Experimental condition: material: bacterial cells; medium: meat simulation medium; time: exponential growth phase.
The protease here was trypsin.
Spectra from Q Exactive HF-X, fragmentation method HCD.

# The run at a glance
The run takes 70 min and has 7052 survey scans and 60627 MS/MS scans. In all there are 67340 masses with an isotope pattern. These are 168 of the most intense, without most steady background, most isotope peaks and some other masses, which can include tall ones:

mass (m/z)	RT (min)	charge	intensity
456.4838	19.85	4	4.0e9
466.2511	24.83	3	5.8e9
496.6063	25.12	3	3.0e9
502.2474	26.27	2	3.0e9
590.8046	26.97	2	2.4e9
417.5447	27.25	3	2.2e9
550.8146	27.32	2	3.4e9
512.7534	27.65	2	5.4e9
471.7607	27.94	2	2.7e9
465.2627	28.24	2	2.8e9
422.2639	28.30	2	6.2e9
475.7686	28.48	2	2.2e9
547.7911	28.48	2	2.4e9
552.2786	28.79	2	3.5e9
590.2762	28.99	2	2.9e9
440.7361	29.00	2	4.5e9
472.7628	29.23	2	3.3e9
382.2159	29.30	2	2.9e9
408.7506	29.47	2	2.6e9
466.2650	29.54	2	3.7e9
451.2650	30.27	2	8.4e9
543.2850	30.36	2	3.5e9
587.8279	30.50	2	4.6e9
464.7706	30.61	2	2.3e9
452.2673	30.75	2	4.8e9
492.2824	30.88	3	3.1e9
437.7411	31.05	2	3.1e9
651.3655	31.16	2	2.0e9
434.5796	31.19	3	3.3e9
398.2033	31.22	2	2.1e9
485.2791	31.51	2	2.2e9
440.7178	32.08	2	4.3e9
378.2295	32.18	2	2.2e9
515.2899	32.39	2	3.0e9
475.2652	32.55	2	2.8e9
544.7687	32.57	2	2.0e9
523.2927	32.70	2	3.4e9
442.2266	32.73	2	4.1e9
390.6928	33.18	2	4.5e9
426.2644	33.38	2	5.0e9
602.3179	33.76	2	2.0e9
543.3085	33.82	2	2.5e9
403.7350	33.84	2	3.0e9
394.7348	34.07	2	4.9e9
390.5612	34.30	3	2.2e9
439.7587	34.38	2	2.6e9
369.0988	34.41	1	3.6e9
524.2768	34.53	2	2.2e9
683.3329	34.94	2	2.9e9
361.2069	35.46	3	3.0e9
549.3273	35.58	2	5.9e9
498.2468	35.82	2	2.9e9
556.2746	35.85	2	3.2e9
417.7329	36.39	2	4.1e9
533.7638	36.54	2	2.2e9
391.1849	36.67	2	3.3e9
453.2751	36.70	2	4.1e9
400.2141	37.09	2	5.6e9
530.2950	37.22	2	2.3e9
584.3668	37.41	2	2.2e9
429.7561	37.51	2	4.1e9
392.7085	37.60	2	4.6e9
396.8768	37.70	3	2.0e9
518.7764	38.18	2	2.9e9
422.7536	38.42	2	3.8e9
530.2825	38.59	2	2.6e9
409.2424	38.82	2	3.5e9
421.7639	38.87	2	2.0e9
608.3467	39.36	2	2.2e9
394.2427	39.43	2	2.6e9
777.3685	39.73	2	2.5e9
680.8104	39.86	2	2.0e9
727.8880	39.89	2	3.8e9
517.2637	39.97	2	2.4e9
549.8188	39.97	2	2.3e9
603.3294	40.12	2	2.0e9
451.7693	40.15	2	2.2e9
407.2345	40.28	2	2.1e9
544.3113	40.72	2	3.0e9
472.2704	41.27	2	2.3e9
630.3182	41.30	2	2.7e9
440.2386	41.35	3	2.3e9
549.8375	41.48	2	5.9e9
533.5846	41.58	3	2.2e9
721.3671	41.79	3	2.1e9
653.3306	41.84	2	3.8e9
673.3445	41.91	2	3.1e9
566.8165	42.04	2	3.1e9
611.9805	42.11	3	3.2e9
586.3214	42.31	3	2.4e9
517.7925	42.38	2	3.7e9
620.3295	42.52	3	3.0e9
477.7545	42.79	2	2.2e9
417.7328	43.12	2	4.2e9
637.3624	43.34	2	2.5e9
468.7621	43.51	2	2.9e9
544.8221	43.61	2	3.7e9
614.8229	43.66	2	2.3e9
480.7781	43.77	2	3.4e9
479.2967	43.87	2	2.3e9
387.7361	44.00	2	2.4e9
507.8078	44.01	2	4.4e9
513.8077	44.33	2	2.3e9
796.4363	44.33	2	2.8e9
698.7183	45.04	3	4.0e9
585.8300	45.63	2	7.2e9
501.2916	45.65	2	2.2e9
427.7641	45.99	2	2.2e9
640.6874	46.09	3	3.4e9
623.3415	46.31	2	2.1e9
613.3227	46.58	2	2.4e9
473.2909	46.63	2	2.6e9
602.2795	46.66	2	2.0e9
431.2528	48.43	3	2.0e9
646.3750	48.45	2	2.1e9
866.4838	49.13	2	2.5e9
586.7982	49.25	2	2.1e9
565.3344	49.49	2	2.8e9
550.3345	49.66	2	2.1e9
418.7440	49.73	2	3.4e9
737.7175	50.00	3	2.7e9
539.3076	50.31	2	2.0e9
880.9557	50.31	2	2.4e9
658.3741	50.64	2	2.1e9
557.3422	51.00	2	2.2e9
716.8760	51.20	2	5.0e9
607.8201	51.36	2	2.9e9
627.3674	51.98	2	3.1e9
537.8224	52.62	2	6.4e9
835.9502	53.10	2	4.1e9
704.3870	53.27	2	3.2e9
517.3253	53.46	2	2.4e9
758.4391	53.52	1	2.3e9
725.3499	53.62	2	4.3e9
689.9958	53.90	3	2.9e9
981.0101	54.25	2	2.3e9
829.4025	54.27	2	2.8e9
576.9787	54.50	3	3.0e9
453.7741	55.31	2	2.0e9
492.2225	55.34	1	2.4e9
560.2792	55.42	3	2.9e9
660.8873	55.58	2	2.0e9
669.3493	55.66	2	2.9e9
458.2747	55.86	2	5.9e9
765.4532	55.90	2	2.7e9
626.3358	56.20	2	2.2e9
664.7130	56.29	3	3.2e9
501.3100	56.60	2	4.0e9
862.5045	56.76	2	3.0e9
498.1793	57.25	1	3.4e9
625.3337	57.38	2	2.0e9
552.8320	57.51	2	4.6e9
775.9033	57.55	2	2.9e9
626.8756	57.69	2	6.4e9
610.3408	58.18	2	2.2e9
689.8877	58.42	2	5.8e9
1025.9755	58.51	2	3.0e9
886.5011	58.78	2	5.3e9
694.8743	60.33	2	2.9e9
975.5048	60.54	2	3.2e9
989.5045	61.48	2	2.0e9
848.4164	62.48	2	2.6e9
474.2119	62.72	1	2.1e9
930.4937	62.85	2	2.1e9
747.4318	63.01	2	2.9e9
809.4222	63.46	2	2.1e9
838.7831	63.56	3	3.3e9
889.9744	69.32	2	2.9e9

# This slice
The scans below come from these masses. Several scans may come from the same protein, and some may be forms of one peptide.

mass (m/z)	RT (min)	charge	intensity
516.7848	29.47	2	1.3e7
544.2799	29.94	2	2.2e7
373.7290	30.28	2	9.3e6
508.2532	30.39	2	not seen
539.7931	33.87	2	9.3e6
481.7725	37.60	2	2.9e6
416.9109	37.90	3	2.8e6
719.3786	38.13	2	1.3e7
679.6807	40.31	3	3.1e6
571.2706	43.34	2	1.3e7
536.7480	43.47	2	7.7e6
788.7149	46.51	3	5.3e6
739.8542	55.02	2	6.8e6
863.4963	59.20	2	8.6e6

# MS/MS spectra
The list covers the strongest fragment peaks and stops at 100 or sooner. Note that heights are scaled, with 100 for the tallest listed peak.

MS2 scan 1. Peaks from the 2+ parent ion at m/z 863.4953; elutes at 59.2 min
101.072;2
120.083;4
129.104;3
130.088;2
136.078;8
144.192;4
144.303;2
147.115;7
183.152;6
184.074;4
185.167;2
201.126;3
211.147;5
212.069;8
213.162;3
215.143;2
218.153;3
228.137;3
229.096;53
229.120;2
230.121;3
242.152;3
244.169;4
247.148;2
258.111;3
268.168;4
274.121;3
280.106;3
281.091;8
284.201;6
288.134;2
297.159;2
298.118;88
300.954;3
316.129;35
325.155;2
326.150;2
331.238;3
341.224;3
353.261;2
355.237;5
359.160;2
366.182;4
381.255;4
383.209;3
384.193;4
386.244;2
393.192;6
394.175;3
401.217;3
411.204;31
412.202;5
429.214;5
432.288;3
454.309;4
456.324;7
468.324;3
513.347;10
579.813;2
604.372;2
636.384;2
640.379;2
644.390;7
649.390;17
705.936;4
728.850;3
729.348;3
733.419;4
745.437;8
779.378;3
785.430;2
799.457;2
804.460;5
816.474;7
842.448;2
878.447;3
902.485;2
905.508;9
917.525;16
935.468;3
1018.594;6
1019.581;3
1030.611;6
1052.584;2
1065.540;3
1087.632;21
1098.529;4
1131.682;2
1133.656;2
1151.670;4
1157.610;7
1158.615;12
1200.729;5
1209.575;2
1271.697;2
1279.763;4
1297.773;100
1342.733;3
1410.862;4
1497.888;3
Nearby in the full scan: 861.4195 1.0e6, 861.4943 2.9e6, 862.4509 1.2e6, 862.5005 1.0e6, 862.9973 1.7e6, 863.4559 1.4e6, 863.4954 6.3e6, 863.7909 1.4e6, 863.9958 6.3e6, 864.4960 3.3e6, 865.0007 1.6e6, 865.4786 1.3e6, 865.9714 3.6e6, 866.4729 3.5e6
Rank 1: NNSLPLGLTATMGPLVK, 0.99
Matched peaks: y13 = 1297.773, b3-18 = 298.118, b2 = 229.096, b3 = 316.129, b4-18 = 411.204, y11 = 1087.632, y13(2+) = 649.390, y9 = 917.525, y5 = 513.347, b2-17 = 212.069, y7 = 745.437, y1 = 147.115, y8 = 816.474, y6 = 644.390, y4 = 456.324, int LP-28 = 183.152, y10 = 1030.611, int LGL = 284.201, b4 = 429.214, int LP = 211.147, y12 = 1200.729, y14 = 1410.862, int PLG = 268.168, y13-18 = 1279.763, int LPLG = 381.255, y14(2+) = 705.936, y1-18 = 129.104, int SL = 201.126, y15 = 1497.888, a4 = 401.217, int LV = 213.162, int LT = 215.143, int LV-28 = 185.167, y1-17 = 130.088, y13-18(2+) = 640.379, a3 = 288.134
Probably co-isolated: STHPNIEVGYTQELLTAETATLAK (3+, m/z 863.13): y2 = 218.153, b3 = 326.150, y3 = 331.238, y4 = 432.288, y6 = 604.372, y7 = 733.419, b7 = 779.378, y8 = 804.460, b8 = 878.447, y9 = 905.508, b9 = 935.468, y10 = 1018.594, b10 = 1098.529, y11 = 1131.682

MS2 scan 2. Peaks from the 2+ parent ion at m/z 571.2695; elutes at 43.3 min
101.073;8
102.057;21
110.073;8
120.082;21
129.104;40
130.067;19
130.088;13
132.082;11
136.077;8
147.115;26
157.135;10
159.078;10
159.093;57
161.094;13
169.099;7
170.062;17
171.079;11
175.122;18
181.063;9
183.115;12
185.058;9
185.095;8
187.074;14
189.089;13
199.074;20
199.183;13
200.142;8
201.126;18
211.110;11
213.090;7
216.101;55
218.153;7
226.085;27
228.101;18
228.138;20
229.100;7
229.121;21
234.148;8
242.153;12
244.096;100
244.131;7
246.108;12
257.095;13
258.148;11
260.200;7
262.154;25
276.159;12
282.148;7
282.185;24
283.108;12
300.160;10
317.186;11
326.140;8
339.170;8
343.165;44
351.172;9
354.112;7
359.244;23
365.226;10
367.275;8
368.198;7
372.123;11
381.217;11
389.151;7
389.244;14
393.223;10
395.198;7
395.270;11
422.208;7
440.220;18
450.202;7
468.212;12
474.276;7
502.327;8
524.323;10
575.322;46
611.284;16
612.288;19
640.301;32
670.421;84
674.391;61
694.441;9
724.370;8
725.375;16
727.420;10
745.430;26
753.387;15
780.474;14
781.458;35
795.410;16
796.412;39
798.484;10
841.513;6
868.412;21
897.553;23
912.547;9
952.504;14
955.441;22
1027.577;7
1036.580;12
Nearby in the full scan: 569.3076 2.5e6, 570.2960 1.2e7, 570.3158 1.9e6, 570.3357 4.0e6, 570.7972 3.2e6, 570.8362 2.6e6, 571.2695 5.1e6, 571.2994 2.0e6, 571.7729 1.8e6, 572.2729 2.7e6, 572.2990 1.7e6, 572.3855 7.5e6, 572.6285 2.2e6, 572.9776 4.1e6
Rank 1: WSDIGSDFSK, 0.90
Matched peaks: imm(W) = 159.093, y1-18 = 129.104, y6 = 640.301, y1 = 147.115, y9 = 955.441, imm(F) = 120.082, y8 = 868.412, y7 = 753.387, y1-17 = 130.088, y3 = 381.217, y2 = 234.148, b3 = 389.151

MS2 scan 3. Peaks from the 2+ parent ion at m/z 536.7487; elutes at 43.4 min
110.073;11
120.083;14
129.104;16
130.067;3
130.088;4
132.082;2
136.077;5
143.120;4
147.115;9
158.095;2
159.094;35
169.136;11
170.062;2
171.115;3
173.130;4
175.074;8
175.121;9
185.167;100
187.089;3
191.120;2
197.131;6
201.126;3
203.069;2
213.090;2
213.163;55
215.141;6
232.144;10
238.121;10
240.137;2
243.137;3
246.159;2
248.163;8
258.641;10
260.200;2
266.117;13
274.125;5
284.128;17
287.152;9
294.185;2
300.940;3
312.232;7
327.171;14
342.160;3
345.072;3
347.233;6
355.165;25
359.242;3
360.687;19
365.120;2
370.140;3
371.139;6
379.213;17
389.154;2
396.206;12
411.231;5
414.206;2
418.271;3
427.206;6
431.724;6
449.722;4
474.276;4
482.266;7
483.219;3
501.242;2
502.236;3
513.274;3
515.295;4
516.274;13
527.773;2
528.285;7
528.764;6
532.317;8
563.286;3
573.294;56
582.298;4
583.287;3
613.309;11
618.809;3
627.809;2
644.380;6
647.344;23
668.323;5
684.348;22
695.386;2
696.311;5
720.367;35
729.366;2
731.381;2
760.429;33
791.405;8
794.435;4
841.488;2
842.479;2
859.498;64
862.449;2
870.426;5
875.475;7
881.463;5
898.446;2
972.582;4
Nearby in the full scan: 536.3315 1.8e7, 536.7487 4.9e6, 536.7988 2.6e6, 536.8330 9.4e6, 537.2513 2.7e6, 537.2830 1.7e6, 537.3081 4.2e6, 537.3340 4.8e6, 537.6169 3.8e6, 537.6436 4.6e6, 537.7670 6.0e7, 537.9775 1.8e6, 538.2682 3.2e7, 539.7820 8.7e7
Rank 1: DSWAMAYTK, 0.90
Matched peaks: imm(W) = 159.094, y6 = 684.348, y1-18 = 129.104, y5 = 613.309, y1 = 147.115, a2 = 175.074, y2 = 248.163, y4 = 482.266, y7-17(2+) = 427.206, b3-18 = 371.139, imm(Y) = 136.077, y3 = 411.231, y7 = 870.426, y1-17 = 130.088, b2 = 203.069, b3 = 389.154
Probably co-isolated: VIVIDNASIK (2+, m/z 536.33): b2 = 213.163, y2 = 260.200, b3 = 312.232, y3 = 347.233, y4 = 418.271, y5 = 532.317, y6 = 647.344, y7 = 760.429, y8 = 859.498, y9 = 972.582

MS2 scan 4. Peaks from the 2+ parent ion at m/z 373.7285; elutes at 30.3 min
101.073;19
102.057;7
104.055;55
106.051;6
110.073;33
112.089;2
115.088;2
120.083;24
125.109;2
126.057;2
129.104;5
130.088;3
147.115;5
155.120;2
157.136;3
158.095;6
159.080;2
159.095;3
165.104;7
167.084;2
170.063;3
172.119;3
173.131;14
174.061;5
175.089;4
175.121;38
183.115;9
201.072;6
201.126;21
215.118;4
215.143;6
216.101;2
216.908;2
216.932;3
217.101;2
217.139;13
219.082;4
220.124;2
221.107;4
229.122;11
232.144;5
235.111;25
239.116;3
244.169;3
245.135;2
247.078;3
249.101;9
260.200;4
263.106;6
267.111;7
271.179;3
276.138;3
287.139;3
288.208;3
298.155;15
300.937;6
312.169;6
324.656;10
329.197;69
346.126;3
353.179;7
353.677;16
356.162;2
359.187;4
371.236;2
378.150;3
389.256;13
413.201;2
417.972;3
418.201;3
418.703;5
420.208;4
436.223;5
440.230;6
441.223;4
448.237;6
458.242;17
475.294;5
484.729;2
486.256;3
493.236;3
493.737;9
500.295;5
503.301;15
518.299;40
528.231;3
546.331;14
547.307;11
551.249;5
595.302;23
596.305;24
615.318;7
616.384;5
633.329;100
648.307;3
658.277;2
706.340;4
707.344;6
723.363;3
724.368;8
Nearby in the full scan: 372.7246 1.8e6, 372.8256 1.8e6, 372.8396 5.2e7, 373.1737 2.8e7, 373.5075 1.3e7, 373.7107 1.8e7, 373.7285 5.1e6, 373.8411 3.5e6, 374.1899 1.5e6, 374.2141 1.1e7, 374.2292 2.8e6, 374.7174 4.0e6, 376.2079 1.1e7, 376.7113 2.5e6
Rank 1: LSASQLK, 0.90
Matched peaks: b2 = 201.126, imm(Q) = 101.073, y5 = 546.331, a2 = 173.131, b2-18 = 183.115, y1-18 = 129.104, y4 = 475.294, y1 = 147.115, y2 = 260.200, y1-17 = 130.088, a3 = 244.169, y3-17 = 371.236
Probably co-isolated: MDFQHEPGR (3+, m/z 372.84): y1 = 175.121, y2 = 232.144, b2 = 247.078, y3 = 329.197, y4 = 458.242, y5 = 595.302, y6 = 723.363

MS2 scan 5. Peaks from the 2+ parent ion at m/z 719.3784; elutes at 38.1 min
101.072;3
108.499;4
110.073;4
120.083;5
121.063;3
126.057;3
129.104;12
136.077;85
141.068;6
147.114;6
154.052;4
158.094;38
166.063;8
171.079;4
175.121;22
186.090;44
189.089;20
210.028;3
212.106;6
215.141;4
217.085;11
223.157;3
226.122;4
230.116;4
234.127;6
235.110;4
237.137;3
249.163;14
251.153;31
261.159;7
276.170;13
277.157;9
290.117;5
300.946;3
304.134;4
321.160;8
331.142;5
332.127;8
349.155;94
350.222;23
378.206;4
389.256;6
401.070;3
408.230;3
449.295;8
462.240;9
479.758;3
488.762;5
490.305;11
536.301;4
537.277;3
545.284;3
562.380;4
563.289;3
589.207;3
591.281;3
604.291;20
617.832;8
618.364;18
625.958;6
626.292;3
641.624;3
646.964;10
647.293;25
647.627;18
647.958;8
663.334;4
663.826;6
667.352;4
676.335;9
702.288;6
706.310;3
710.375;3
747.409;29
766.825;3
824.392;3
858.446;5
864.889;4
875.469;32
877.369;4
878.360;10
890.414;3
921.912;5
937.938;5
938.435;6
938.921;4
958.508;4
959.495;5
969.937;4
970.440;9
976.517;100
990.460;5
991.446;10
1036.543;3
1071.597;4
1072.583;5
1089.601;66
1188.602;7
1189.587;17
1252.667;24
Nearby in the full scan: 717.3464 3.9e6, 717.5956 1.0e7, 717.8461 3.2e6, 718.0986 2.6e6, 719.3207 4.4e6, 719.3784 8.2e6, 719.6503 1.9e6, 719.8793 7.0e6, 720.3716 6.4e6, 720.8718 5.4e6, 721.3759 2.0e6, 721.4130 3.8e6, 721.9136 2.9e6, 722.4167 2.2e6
Rank 1: NAYLTQEQTITR, 0.99
Matched peaks: y8 = 976.517, b3 = 349.155, imm(Y) = 136.077, y9 = 1089.601, b2 = 186.090, a2 = 158.094, y7 = 875.469, y6 = 747.409, y10 = 1252.667, y1 = 175.121, y5 = 618.364, int YL-28 = 249.163, y2 = 276.170, y4 = 490.305, int YL = 277.157, b4 = 462.240, a3 = 321.160, y10-18(2+) = 617.832, b3-17 = 332.127, y3 = 389.256, int TQ-18 = 212.106, b3-18 = 331.142, y8-17 = 959.495, y8(2+) = 488.762, y9-17 = 1072.583, y7-17 = 858.446, int AY = 235.110, int TQ = 230.116, y9-18(2+) = 536.301, y9-18 = 1071.597, y8-18 = 958.508, int YLT = 378.206, int LT = 215.141, b5 = 563.289, prec-18(2+) = 710.375, y8-18(2+) = 479.758, imm(Q) = 101.072

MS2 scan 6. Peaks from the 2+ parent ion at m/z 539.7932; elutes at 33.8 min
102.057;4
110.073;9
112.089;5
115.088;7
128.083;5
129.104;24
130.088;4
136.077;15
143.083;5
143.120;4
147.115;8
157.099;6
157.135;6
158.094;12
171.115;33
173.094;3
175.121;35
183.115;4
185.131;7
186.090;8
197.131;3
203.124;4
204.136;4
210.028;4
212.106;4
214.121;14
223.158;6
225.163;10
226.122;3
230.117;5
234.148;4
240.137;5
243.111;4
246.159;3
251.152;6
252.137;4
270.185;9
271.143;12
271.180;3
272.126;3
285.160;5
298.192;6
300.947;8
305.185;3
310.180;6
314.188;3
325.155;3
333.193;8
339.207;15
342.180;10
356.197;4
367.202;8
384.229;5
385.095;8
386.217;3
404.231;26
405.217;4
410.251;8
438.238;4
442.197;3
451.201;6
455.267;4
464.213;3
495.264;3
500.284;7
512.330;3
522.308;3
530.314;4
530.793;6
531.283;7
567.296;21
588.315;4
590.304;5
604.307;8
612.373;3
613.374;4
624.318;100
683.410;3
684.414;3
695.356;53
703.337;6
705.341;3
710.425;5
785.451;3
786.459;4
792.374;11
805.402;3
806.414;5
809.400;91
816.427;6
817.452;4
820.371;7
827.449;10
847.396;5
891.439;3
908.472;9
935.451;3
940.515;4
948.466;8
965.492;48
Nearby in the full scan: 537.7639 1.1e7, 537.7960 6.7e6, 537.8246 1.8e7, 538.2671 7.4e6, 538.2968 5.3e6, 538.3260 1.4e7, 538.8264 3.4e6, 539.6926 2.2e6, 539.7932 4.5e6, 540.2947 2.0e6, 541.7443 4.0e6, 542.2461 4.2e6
Rank 1: IGVNAGYASAR, 0.99
Matched peaks: y6 = 624.318, y8 = 809.400, y7 = 695.356, y10 = 965.492, y1 = 175.121, b2 = 171.115, y4 = 404.231, int GV-28 = 129.104, y5 = 567.296, imm(Y) = 136.077, int VN = 214.121, int GVN = 271.143, y1-17 = 158.094, y8-17 = 792.374, int GVNA = 342.180, y9 = 908.472, b3 = 270.185, b4-17 = 367.202, y3 = 333.193, y10-17 = 948.466, int NA = 186.090, prec-17(2+) = 531.283, int GV = 157.099, int VNA = 285.160, int ASA = 230.117, b4 = 384.229, imm(R-17) = 112.089, int ASA-18 = 212.106, b5-17 = 438.238, b5 = 455.267, int NAG = 243.111, a2 = 143.120, y2 = 246.159, y4-18 = 386.217, b6-17 = 495.264, y9-17 = 891.439

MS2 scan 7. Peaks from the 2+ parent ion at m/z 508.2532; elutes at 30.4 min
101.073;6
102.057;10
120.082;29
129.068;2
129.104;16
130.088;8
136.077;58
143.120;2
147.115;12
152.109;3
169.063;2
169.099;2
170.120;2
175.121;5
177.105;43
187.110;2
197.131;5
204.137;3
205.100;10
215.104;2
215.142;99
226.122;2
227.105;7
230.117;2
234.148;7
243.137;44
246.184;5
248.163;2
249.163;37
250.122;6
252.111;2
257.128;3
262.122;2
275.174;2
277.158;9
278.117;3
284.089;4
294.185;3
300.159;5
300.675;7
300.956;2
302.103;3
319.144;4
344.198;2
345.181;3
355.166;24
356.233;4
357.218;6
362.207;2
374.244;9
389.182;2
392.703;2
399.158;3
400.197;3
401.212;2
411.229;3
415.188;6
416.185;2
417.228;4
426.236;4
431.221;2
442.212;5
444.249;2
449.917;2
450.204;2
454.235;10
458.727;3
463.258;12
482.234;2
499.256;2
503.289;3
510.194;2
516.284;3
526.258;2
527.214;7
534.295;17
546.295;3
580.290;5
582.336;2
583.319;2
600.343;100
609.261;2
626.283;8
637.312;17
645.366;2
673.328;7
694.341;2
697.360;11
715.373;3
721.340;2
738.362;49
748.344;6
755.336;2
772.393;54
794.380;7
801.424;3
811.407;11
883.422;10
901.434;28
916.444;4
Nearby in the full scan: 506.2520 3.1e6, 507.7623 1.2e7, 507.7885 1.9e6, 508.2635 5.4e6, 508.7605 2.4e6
Rank 1: GFNYATQSK, 0.99
Matched peaks: imm(Y) = 136.077, a2 = 177.105, imm(F) = 120.082, y5 = 534.295, y1-18 = 129.104, y1 = 147.115, y4 = 463.258, y6 = 697.360, y7 = 811.407, b2 = 205.100, y1-17 = 130.088, y7-17 = 794.380, y2 = 234.148, imm(Q) = 101.073, b3 = 319.144, y3-17 = 345.181, y5-18 = 516.284, y3 = 362.207, y3-18 = 344.198, int NYAT = 450.204
Probably co-isolated: AGQLVAAEAGK (2+, m/z 507.79): b2 = 129.068, y2 = 204.137, b3 = 257.128, y3 = 275.174, y6 = 546.295, y7 = 645.366

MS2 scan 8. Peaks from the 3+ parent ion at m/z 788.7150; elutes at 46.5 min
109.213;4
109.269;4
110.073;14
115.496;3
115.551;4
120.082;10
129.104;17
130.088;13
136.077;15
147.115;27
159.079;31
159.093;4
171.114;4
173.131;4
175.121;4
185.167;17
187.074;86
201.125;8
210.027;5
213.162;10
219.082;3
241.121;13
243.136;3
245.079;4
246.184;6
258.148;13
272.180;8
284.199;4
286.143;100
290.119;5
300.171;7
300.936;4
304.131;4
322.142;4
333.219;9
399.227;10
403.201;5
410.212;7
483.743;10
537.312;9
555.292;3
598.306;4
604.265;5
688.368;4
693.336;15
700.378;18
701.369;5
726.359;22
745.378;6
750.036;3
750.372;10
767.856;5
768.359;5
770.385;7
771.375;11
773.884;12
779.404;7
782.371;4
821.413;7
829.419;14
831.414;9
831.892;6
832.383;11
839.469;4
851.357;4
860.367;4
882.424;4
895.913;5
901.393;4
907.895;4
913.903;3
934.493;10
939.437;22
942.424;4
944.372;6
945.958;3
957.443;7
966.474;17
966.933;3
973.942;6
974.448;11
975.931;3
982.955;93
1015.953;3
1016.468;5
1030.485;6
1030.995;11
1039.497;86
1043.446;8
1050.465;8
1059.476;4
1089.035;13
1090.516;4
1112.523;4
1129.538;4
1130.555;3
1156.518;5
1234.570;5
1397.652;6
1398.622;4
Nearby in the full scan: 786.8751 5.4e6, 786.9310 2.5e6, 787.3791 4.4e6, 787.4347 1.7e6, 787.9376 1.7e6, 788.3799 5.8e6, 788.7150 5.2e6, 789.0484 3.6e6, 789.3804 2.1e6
Rank 1: DAVISSEDRNFYHEYGFSVK picked at isotope +1, 0.99
Matched peaks: b3 = 286.143, y16(2+) = 982.955, b2 = 187.074, y17(2+) = 1039.497, a2 = 159.079, y1 = 147.115, y18(3+) = 726.359, y15(2+) = 939.437, y6 = 700.378, int VI-28 = 185.167, y1-18 = 129.104, y8 = 966.474, y17(3+) = 693.336, imm(Y) = 136.077, y7 = 829.419, imm(H) = 110.073, y18(2+) = 1089.035, y1-17 = 130.088, a3 = 258.148, y12(2+) = 773.884, y16-17(2+) = 974.448, y17-17(2+) = 1030.995, b14(2+) = 832.383, y19(3+)+i = 750.372, y8(2+) = 483.743, b4 = 399.227, int VI = 213.162, imm(F) = 120.082, y5 = 537.312, y3 = 333.219, b18-18(2+) = 1050.465, int IS = 201.125, b12 = 1397.652, y17-18(2+) = 1030.485, y2 = 246.184, y16-18(2+) = 973.942, b11 = 1234.570, b13(2+)+i = 768.359, y14(2+) = 895.913, b13(2+) = 767.856, b18(2+) = 1059.476, prec-18(3+) = 782.371, int AVI = 284.199, b16(2+) = 942.424, int IS-28 = 173.131, int AV = 171.114, int ED = 245.079, y9-17 = 1112.523, y9 = 1129.538, y19(3+) = 750.036, b17(2+) = 1015.953, b15(2+) = 913.903, b6-18 = 555.292

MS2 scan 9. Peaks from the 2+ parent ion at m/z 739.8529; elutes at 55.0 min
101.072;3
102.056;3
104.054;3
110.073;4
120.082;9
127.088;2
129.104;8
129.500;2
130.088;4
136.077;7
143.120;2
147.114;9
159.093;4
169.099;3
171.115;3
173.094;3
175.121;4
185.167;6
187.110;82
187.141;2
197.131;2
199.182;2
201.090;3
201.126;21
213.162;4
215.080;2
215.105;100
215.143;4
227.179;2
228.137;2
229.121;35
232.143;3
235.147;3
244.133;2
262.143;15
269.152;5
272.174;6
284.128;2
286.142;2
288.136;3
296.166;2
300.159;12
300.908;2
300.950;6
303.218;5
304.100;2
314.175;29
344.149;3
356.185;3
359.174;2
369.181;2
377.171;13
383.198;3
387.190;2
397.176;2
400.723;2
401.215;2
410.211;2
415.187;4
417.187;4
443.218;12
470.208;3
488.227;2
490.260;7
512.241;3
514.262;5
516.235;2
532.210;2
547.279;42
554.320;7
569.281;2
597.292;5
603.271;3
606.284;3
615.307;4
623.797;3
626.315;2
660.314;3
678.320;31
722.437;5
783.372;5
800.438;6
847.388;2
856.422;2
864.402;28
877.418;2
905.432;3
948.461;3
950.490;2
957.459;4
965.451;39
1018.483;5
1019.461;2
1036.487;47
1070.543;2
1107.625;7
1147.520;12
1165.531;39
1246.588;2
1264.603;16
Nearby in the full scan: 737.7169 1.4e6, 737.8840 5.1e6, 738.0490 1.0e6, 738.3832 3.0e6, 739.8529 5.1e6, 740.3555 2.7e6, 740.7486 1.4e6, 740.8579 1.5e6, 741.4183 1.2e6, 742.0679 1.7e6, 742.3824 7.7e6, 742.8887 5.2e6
Rank 1: DVVEATWMGLDDK, 0.99
Matched peaks: b2 = 215.105, a2 = 187.110, y9 = 1036.487, y5 = 547.279, y10 = 1165.531, y8 = 965.451, int VE = 229.121, y6 = 678.320, b3 = 314.175, y7 = 864.402, int VE-28 = 201.126, y11 = 1264.603, y2 = 262.143, y3 = 377.171, int VEA = 300.159, y10-18 = 1147.520, b4 = 443.218, y1 = 147.114, y1-18 = 129.104, y4 = 490.260, y9-18 = 1018.483, b5 = 514.262, b6-18 = 597.292, b7-18 = 783.372, y1-17 = 130.088, b6 = 615.307, imm(W) = 159.093, int MGLD = 417.187, imm(E) = 102.056, y6-18 = 660.314, int GL = 171.115, int AT = 173.094, int TW = 288.136, y11-18(2+) = 623.797, int LDD = 344.149, imm(M) = 104.054, int EA = 201.090, y11-18 = 1246.588, int GLD = 286.142, int GL-28 = 143.120, int ATW = 359.174, y2-18 = 244.133, b3-18 = 296.166, y9-17 = 1019.461

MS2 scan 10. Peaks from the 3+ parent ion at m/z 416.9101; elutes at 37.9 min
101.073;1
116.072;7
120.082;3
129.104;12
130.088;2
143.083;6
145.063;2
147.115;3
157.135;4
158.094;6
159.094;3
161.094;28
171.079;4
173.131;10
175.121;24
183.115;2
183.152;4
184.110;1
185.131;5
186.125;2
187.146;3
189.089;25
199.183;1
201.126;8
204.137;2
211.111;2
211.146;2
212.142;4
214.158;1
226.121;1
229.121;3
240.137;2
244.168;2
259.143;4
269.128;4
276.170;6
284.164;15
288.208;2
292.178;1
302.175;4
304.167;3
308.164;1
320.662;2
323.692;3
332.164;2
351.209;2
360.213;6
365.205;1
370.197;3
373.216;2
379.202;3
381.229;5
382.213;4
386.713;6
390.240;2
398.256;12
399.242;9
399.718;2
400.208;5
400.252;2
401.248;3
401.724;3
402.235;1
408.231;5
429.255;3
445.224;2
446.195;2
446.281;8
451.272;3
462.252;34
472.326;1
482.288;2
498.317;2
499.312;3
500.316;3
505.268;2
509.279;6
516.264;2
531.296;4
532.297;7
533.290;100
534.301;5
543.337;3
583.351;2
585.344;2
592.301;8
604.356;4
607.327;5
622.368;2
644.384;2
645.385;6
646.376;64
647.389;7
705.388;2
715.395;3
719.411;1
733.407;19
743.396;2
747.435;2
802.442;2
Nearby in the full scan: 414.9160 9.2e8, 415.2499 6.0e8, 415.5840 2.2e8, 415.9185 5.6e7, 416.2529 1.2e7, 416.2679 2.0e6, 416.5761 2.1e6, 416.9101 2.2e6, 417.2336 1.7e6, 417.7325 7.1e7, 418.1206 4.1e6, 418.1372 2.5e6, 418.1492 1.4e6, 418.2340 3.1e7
Rank 1: KFGLPLSDKDK picked at isotope +1, 0.90
Matched peaks: y1-18 = 129.104, b4 = 446.281, y5 = 592.301, b3-18(2+) = 158.094, imm(F) = 120.082, y1 = 147.115, b4-17 = 429.255, b5 = 543.337, y7(2+) = 401.724, y7 = 802.442, y1-17 = 130.088, y6 = 705.388, y3-17 = 373.216, y4 = 505.268, y3 = 390.240

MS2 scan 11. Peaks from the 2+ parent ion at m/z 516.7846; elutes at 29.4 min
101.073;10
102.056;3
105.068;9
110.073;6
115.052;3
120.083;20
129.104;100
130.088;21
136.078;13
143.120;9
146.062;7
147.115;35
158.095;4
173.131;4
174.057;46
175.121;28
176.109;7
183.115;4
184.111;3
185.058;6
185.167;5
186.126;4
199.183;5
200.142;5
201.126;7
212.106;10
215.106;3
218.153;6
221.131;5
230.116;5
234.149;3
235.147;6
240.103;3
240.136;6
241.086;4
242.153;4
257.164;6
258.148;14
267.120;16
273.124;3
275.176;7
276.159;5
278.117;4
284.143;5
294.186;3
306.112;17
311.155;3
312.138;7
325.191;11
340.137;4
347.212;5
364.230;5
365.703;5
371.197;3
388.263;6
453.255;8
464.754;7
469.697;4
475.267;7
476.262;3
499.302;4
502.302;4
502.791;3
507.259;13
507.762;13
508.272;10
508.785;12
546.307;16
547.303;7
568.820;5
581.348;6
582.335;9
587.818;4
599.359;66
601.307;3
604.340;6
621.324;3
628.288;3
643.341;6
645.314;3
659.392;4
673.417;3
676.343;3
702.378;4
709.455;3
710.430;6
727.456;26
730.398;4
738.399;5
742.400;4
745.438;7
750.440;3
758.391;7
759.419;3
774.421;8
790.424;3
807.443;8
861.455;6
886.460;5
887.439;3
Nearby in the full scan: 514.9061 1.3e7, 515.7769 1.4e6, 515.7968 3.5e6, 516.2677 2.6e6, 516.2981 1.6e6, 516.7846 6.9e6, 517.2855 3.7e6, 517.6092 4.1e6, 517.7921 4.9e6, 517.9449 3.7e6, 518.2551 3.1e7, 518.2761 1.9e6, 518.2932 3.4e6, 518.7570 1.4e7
Rank 1: none found

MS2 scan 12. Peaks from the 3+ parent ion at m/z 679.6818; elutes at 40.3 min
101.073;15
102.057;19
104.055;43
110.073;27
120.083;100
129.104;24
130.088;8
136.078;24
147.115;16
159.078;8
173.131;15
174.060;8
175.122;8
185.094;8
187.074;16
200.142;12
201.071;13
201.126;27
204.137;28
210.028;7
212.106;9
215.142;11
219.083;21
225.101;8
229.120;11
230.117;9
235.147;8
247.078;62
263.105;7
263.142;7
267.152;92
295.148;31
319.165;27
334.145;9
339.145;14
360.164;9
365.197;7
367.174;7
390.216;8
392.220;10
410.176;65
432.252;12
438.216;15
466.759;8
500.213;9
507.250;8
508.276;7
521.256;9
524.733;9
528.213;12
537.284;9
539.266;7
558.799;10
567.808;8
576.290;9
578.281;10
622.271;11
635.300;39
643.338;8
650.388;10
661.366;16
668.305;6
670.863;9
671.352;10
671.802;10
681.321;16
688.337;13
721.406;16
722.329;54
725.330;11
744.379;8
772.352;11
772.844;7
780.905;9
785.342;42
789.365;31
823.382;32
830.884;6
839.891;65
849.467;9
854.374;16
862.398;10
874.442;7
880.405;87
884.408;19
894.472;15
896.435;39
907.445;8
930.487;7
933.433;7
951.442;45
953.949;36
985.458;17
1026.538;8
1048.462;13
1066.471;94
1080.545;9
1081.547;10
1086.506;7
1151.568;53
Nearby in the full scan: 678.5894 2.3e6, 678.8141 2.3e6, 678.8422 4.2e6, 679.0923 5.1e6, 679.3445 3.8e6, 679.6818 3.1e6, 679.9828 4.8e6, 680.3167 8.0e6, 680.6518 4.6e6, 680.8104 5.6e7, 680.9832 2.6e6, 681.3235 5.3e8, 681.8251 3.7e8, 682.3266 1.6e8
Rank 1: NLHATLAQTTTVYDDSGTK picked at isotope +1, 0.99
Matched peaks: y7 = 785.342, y17-17(2+) = 896.435, imm(H) = 110.073, imm(Y) = 136.078, y1-18 = 129.104, y8 = 884.408, y9 = 985.458, b7 = 721.406, y1 = 147.115, imm(Q) = 101.073, a2 = 200.142, y6 = 622.271, y4 = 392.220, b5 = 537.284, b8 = 849.467, y1-17 = 130.088, y5 = 507.250, b9-18(2+) = 466.759, b11-18(2+) = 567.808, y10 = 1086.506, b3 = 365.197

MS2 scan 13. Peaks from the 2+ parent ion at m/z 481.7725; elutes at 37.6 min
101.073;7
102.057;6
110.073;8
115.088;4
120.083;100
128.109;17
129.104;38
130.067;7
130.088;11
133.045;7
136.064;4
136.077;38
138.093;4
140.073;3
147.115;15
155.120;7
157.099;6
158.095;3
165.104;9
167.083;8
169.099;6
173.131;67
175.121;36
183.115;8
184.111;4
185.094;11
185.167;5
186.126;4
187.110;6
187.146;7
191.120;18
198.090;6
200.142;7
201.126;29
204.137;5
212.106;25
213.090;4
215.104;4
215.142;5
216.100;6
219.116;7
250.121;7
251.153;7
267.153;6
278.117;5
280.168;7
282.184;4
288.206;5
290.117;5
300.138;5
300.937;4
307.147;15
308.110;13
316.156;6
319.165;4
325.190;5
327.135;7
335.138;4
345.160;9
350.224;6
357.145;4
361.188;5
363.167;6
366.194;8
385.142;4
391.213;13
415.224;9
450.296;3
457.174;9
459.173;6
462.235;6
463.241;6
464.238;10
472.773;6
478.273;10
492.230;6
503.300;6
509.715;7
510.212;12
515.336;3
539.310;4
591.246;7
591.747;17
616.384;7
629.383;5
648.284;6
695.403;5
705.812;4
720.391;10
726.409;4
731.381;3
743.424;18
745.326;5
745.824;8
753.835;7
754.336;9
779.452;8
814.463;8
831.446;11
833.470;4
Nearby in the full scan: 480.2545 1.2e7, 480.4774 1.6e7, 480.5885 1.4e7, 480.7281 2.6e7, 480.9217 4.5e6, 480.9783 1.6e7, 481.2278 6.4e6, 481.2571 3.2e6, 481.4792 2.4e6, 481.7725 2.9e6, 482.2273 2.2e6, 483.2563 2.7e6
Rank 1: FANNNLIR picked at isotope +1, 0.85 / something unlisted, 0.15
Matched peaks: imm(F) = 120.083, y1 = 175.121, a2 = 191.120, y6 = 743.424, y7 = 814.463, b2 = 219.116, y5 = 629.383, y2 = 288.206, y1-17 = 158.095, y4 = 515.336

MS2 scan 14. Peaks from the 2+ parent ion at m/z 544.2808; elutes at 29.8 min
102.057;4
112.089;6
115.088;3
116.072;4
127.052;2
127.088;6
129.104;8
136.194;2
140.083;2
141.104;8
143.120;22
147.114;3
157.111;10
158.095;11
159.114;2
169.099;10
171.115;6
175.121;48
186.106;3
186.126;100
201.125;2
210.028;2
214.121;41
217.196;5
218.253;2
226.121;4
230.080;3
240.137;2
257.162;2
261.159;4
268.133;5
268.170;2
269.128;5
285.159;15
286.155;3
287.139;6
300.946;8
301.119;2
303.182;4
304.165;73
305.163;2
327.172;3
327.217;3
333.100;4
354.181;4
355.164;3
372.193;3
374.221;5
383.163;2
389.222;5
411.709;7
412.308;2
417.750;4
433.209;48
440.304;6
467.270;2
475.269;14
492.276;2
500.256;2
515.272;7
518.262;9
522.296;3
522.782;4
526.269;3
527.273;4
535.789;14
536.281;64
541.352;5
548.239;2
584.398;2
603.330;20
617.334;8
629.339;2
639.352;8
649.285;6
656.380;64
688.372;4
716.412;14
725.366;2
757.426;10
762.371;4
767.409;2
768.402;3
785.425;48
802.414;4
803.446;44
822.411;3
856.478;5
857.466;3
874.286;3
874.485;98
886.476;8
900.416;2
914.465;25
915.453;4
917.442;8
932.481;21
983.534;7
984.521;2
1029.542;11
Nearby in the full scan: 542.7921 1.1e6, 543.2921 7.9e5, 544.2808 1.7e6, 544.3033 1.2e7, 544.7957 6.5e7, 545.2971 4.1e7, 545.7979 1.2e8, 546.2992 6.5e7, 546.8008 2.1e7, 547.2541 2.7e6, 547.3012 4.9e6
Rank 1: GIDNAVEGANK, 0.90
Matched peaks: a2 = 143.120, y5 = 518.262, y6 = 617.334, y9 = 917.442, y1-18 = 129.104, b2 = 171.115, y4 = 389.222, b3-18 = 268.133, imm(E) = 102.057, y7 = 688.372, y8 = 802.414, y2 = 261.159, y1 = 147.114, y4-17 = 372.193, y9-17 = 900.416, b4-17 = 383.163, y5-18 = 500.256
Probably co-isolated: RGLITDEER (2+, m/z 544.80): y1 = 175.121, y2 = 304.165, b3 = 327.217, y3 = 433.209, b4 = 440.304, b5 = 541.352, y4 = 548.239, y5 = 649.285, b6 = 656.380, y6 = 762.371, b7 = 785.425, b8 = 914.465, y8 = 932.481

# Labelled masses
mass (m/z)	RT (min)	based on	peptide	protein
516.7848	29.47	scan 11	no label	-
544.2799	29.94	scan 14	GIDNAVEGANK	PBP1A family penicillin-binding protein (A0ABS7V4T8)
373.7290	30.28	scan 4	LSASQLK	PBP1A family penicillin-binding protein (A0ABS7V4T8)
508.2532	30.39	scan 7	GFNYATQSK	PBP1A family penicillin-binding protein (A0ABS7V4T8)
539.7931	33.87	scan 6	IGVNAGYASAR	PBP1A family penicillin-binding protein (A0ABS7V4T8)
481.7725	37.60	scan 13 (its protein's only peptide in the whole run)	FANNNLIR picked at isotope +1	a variant or close relative of AraC family transcriptional regulator (A0AB35G1Y4) (rests on one peptide)
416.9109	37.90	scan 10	KFGLPLSDKDK picked at isotope +1	PBP1A family penicillin-binding protein (A0ABS7V4T8)
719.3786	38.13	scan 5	NAYLTQEQTITR	PBP1A family penicillin-binding protein (A0ABS7V4T8)
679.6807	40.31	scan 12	NLHATLAQTTTVYDDSGTK picked at isotope +1	PBP1A family penicillin-binding protein (A0ABS7V4T8)
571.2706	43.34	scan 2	WSDIGSDFSK	PBP1A family penicillin-binding protein (A0ABS7V4T8)
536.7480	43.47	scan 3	DSWAMAYTK	PBP1A family penicillin-binding protein (A0ABS7V4T8)
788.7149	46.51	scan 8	DAVISSEDRNFYHEYGFSVK picked at isotope +1	PBP1A family penicillin-binding protein (A0ABS7V4T8)
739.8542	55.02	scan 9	DVVEATWMGLDDK	PBP1A family penicillin-binding protein (A0ABS7V4T8)
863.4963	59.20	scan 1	NNSLPLGLTATMGPLVK	PBP1A family penicillin-binding protein (A0ABS7V4T8)

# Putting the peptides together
- Scans 1, 2, 3, 4, 5, 6, 7, 8, 9, 10, 12 and 14: 12 peptides of PBP1A family penicillin-binding protein (KIJ07_06475, A0ABS7V4T8). These scans cover residues 54-72, 95-114, 148-159, 255-261, 368-376, 449-470, 582-603, 606-622 and 655-675 of its 686 residues.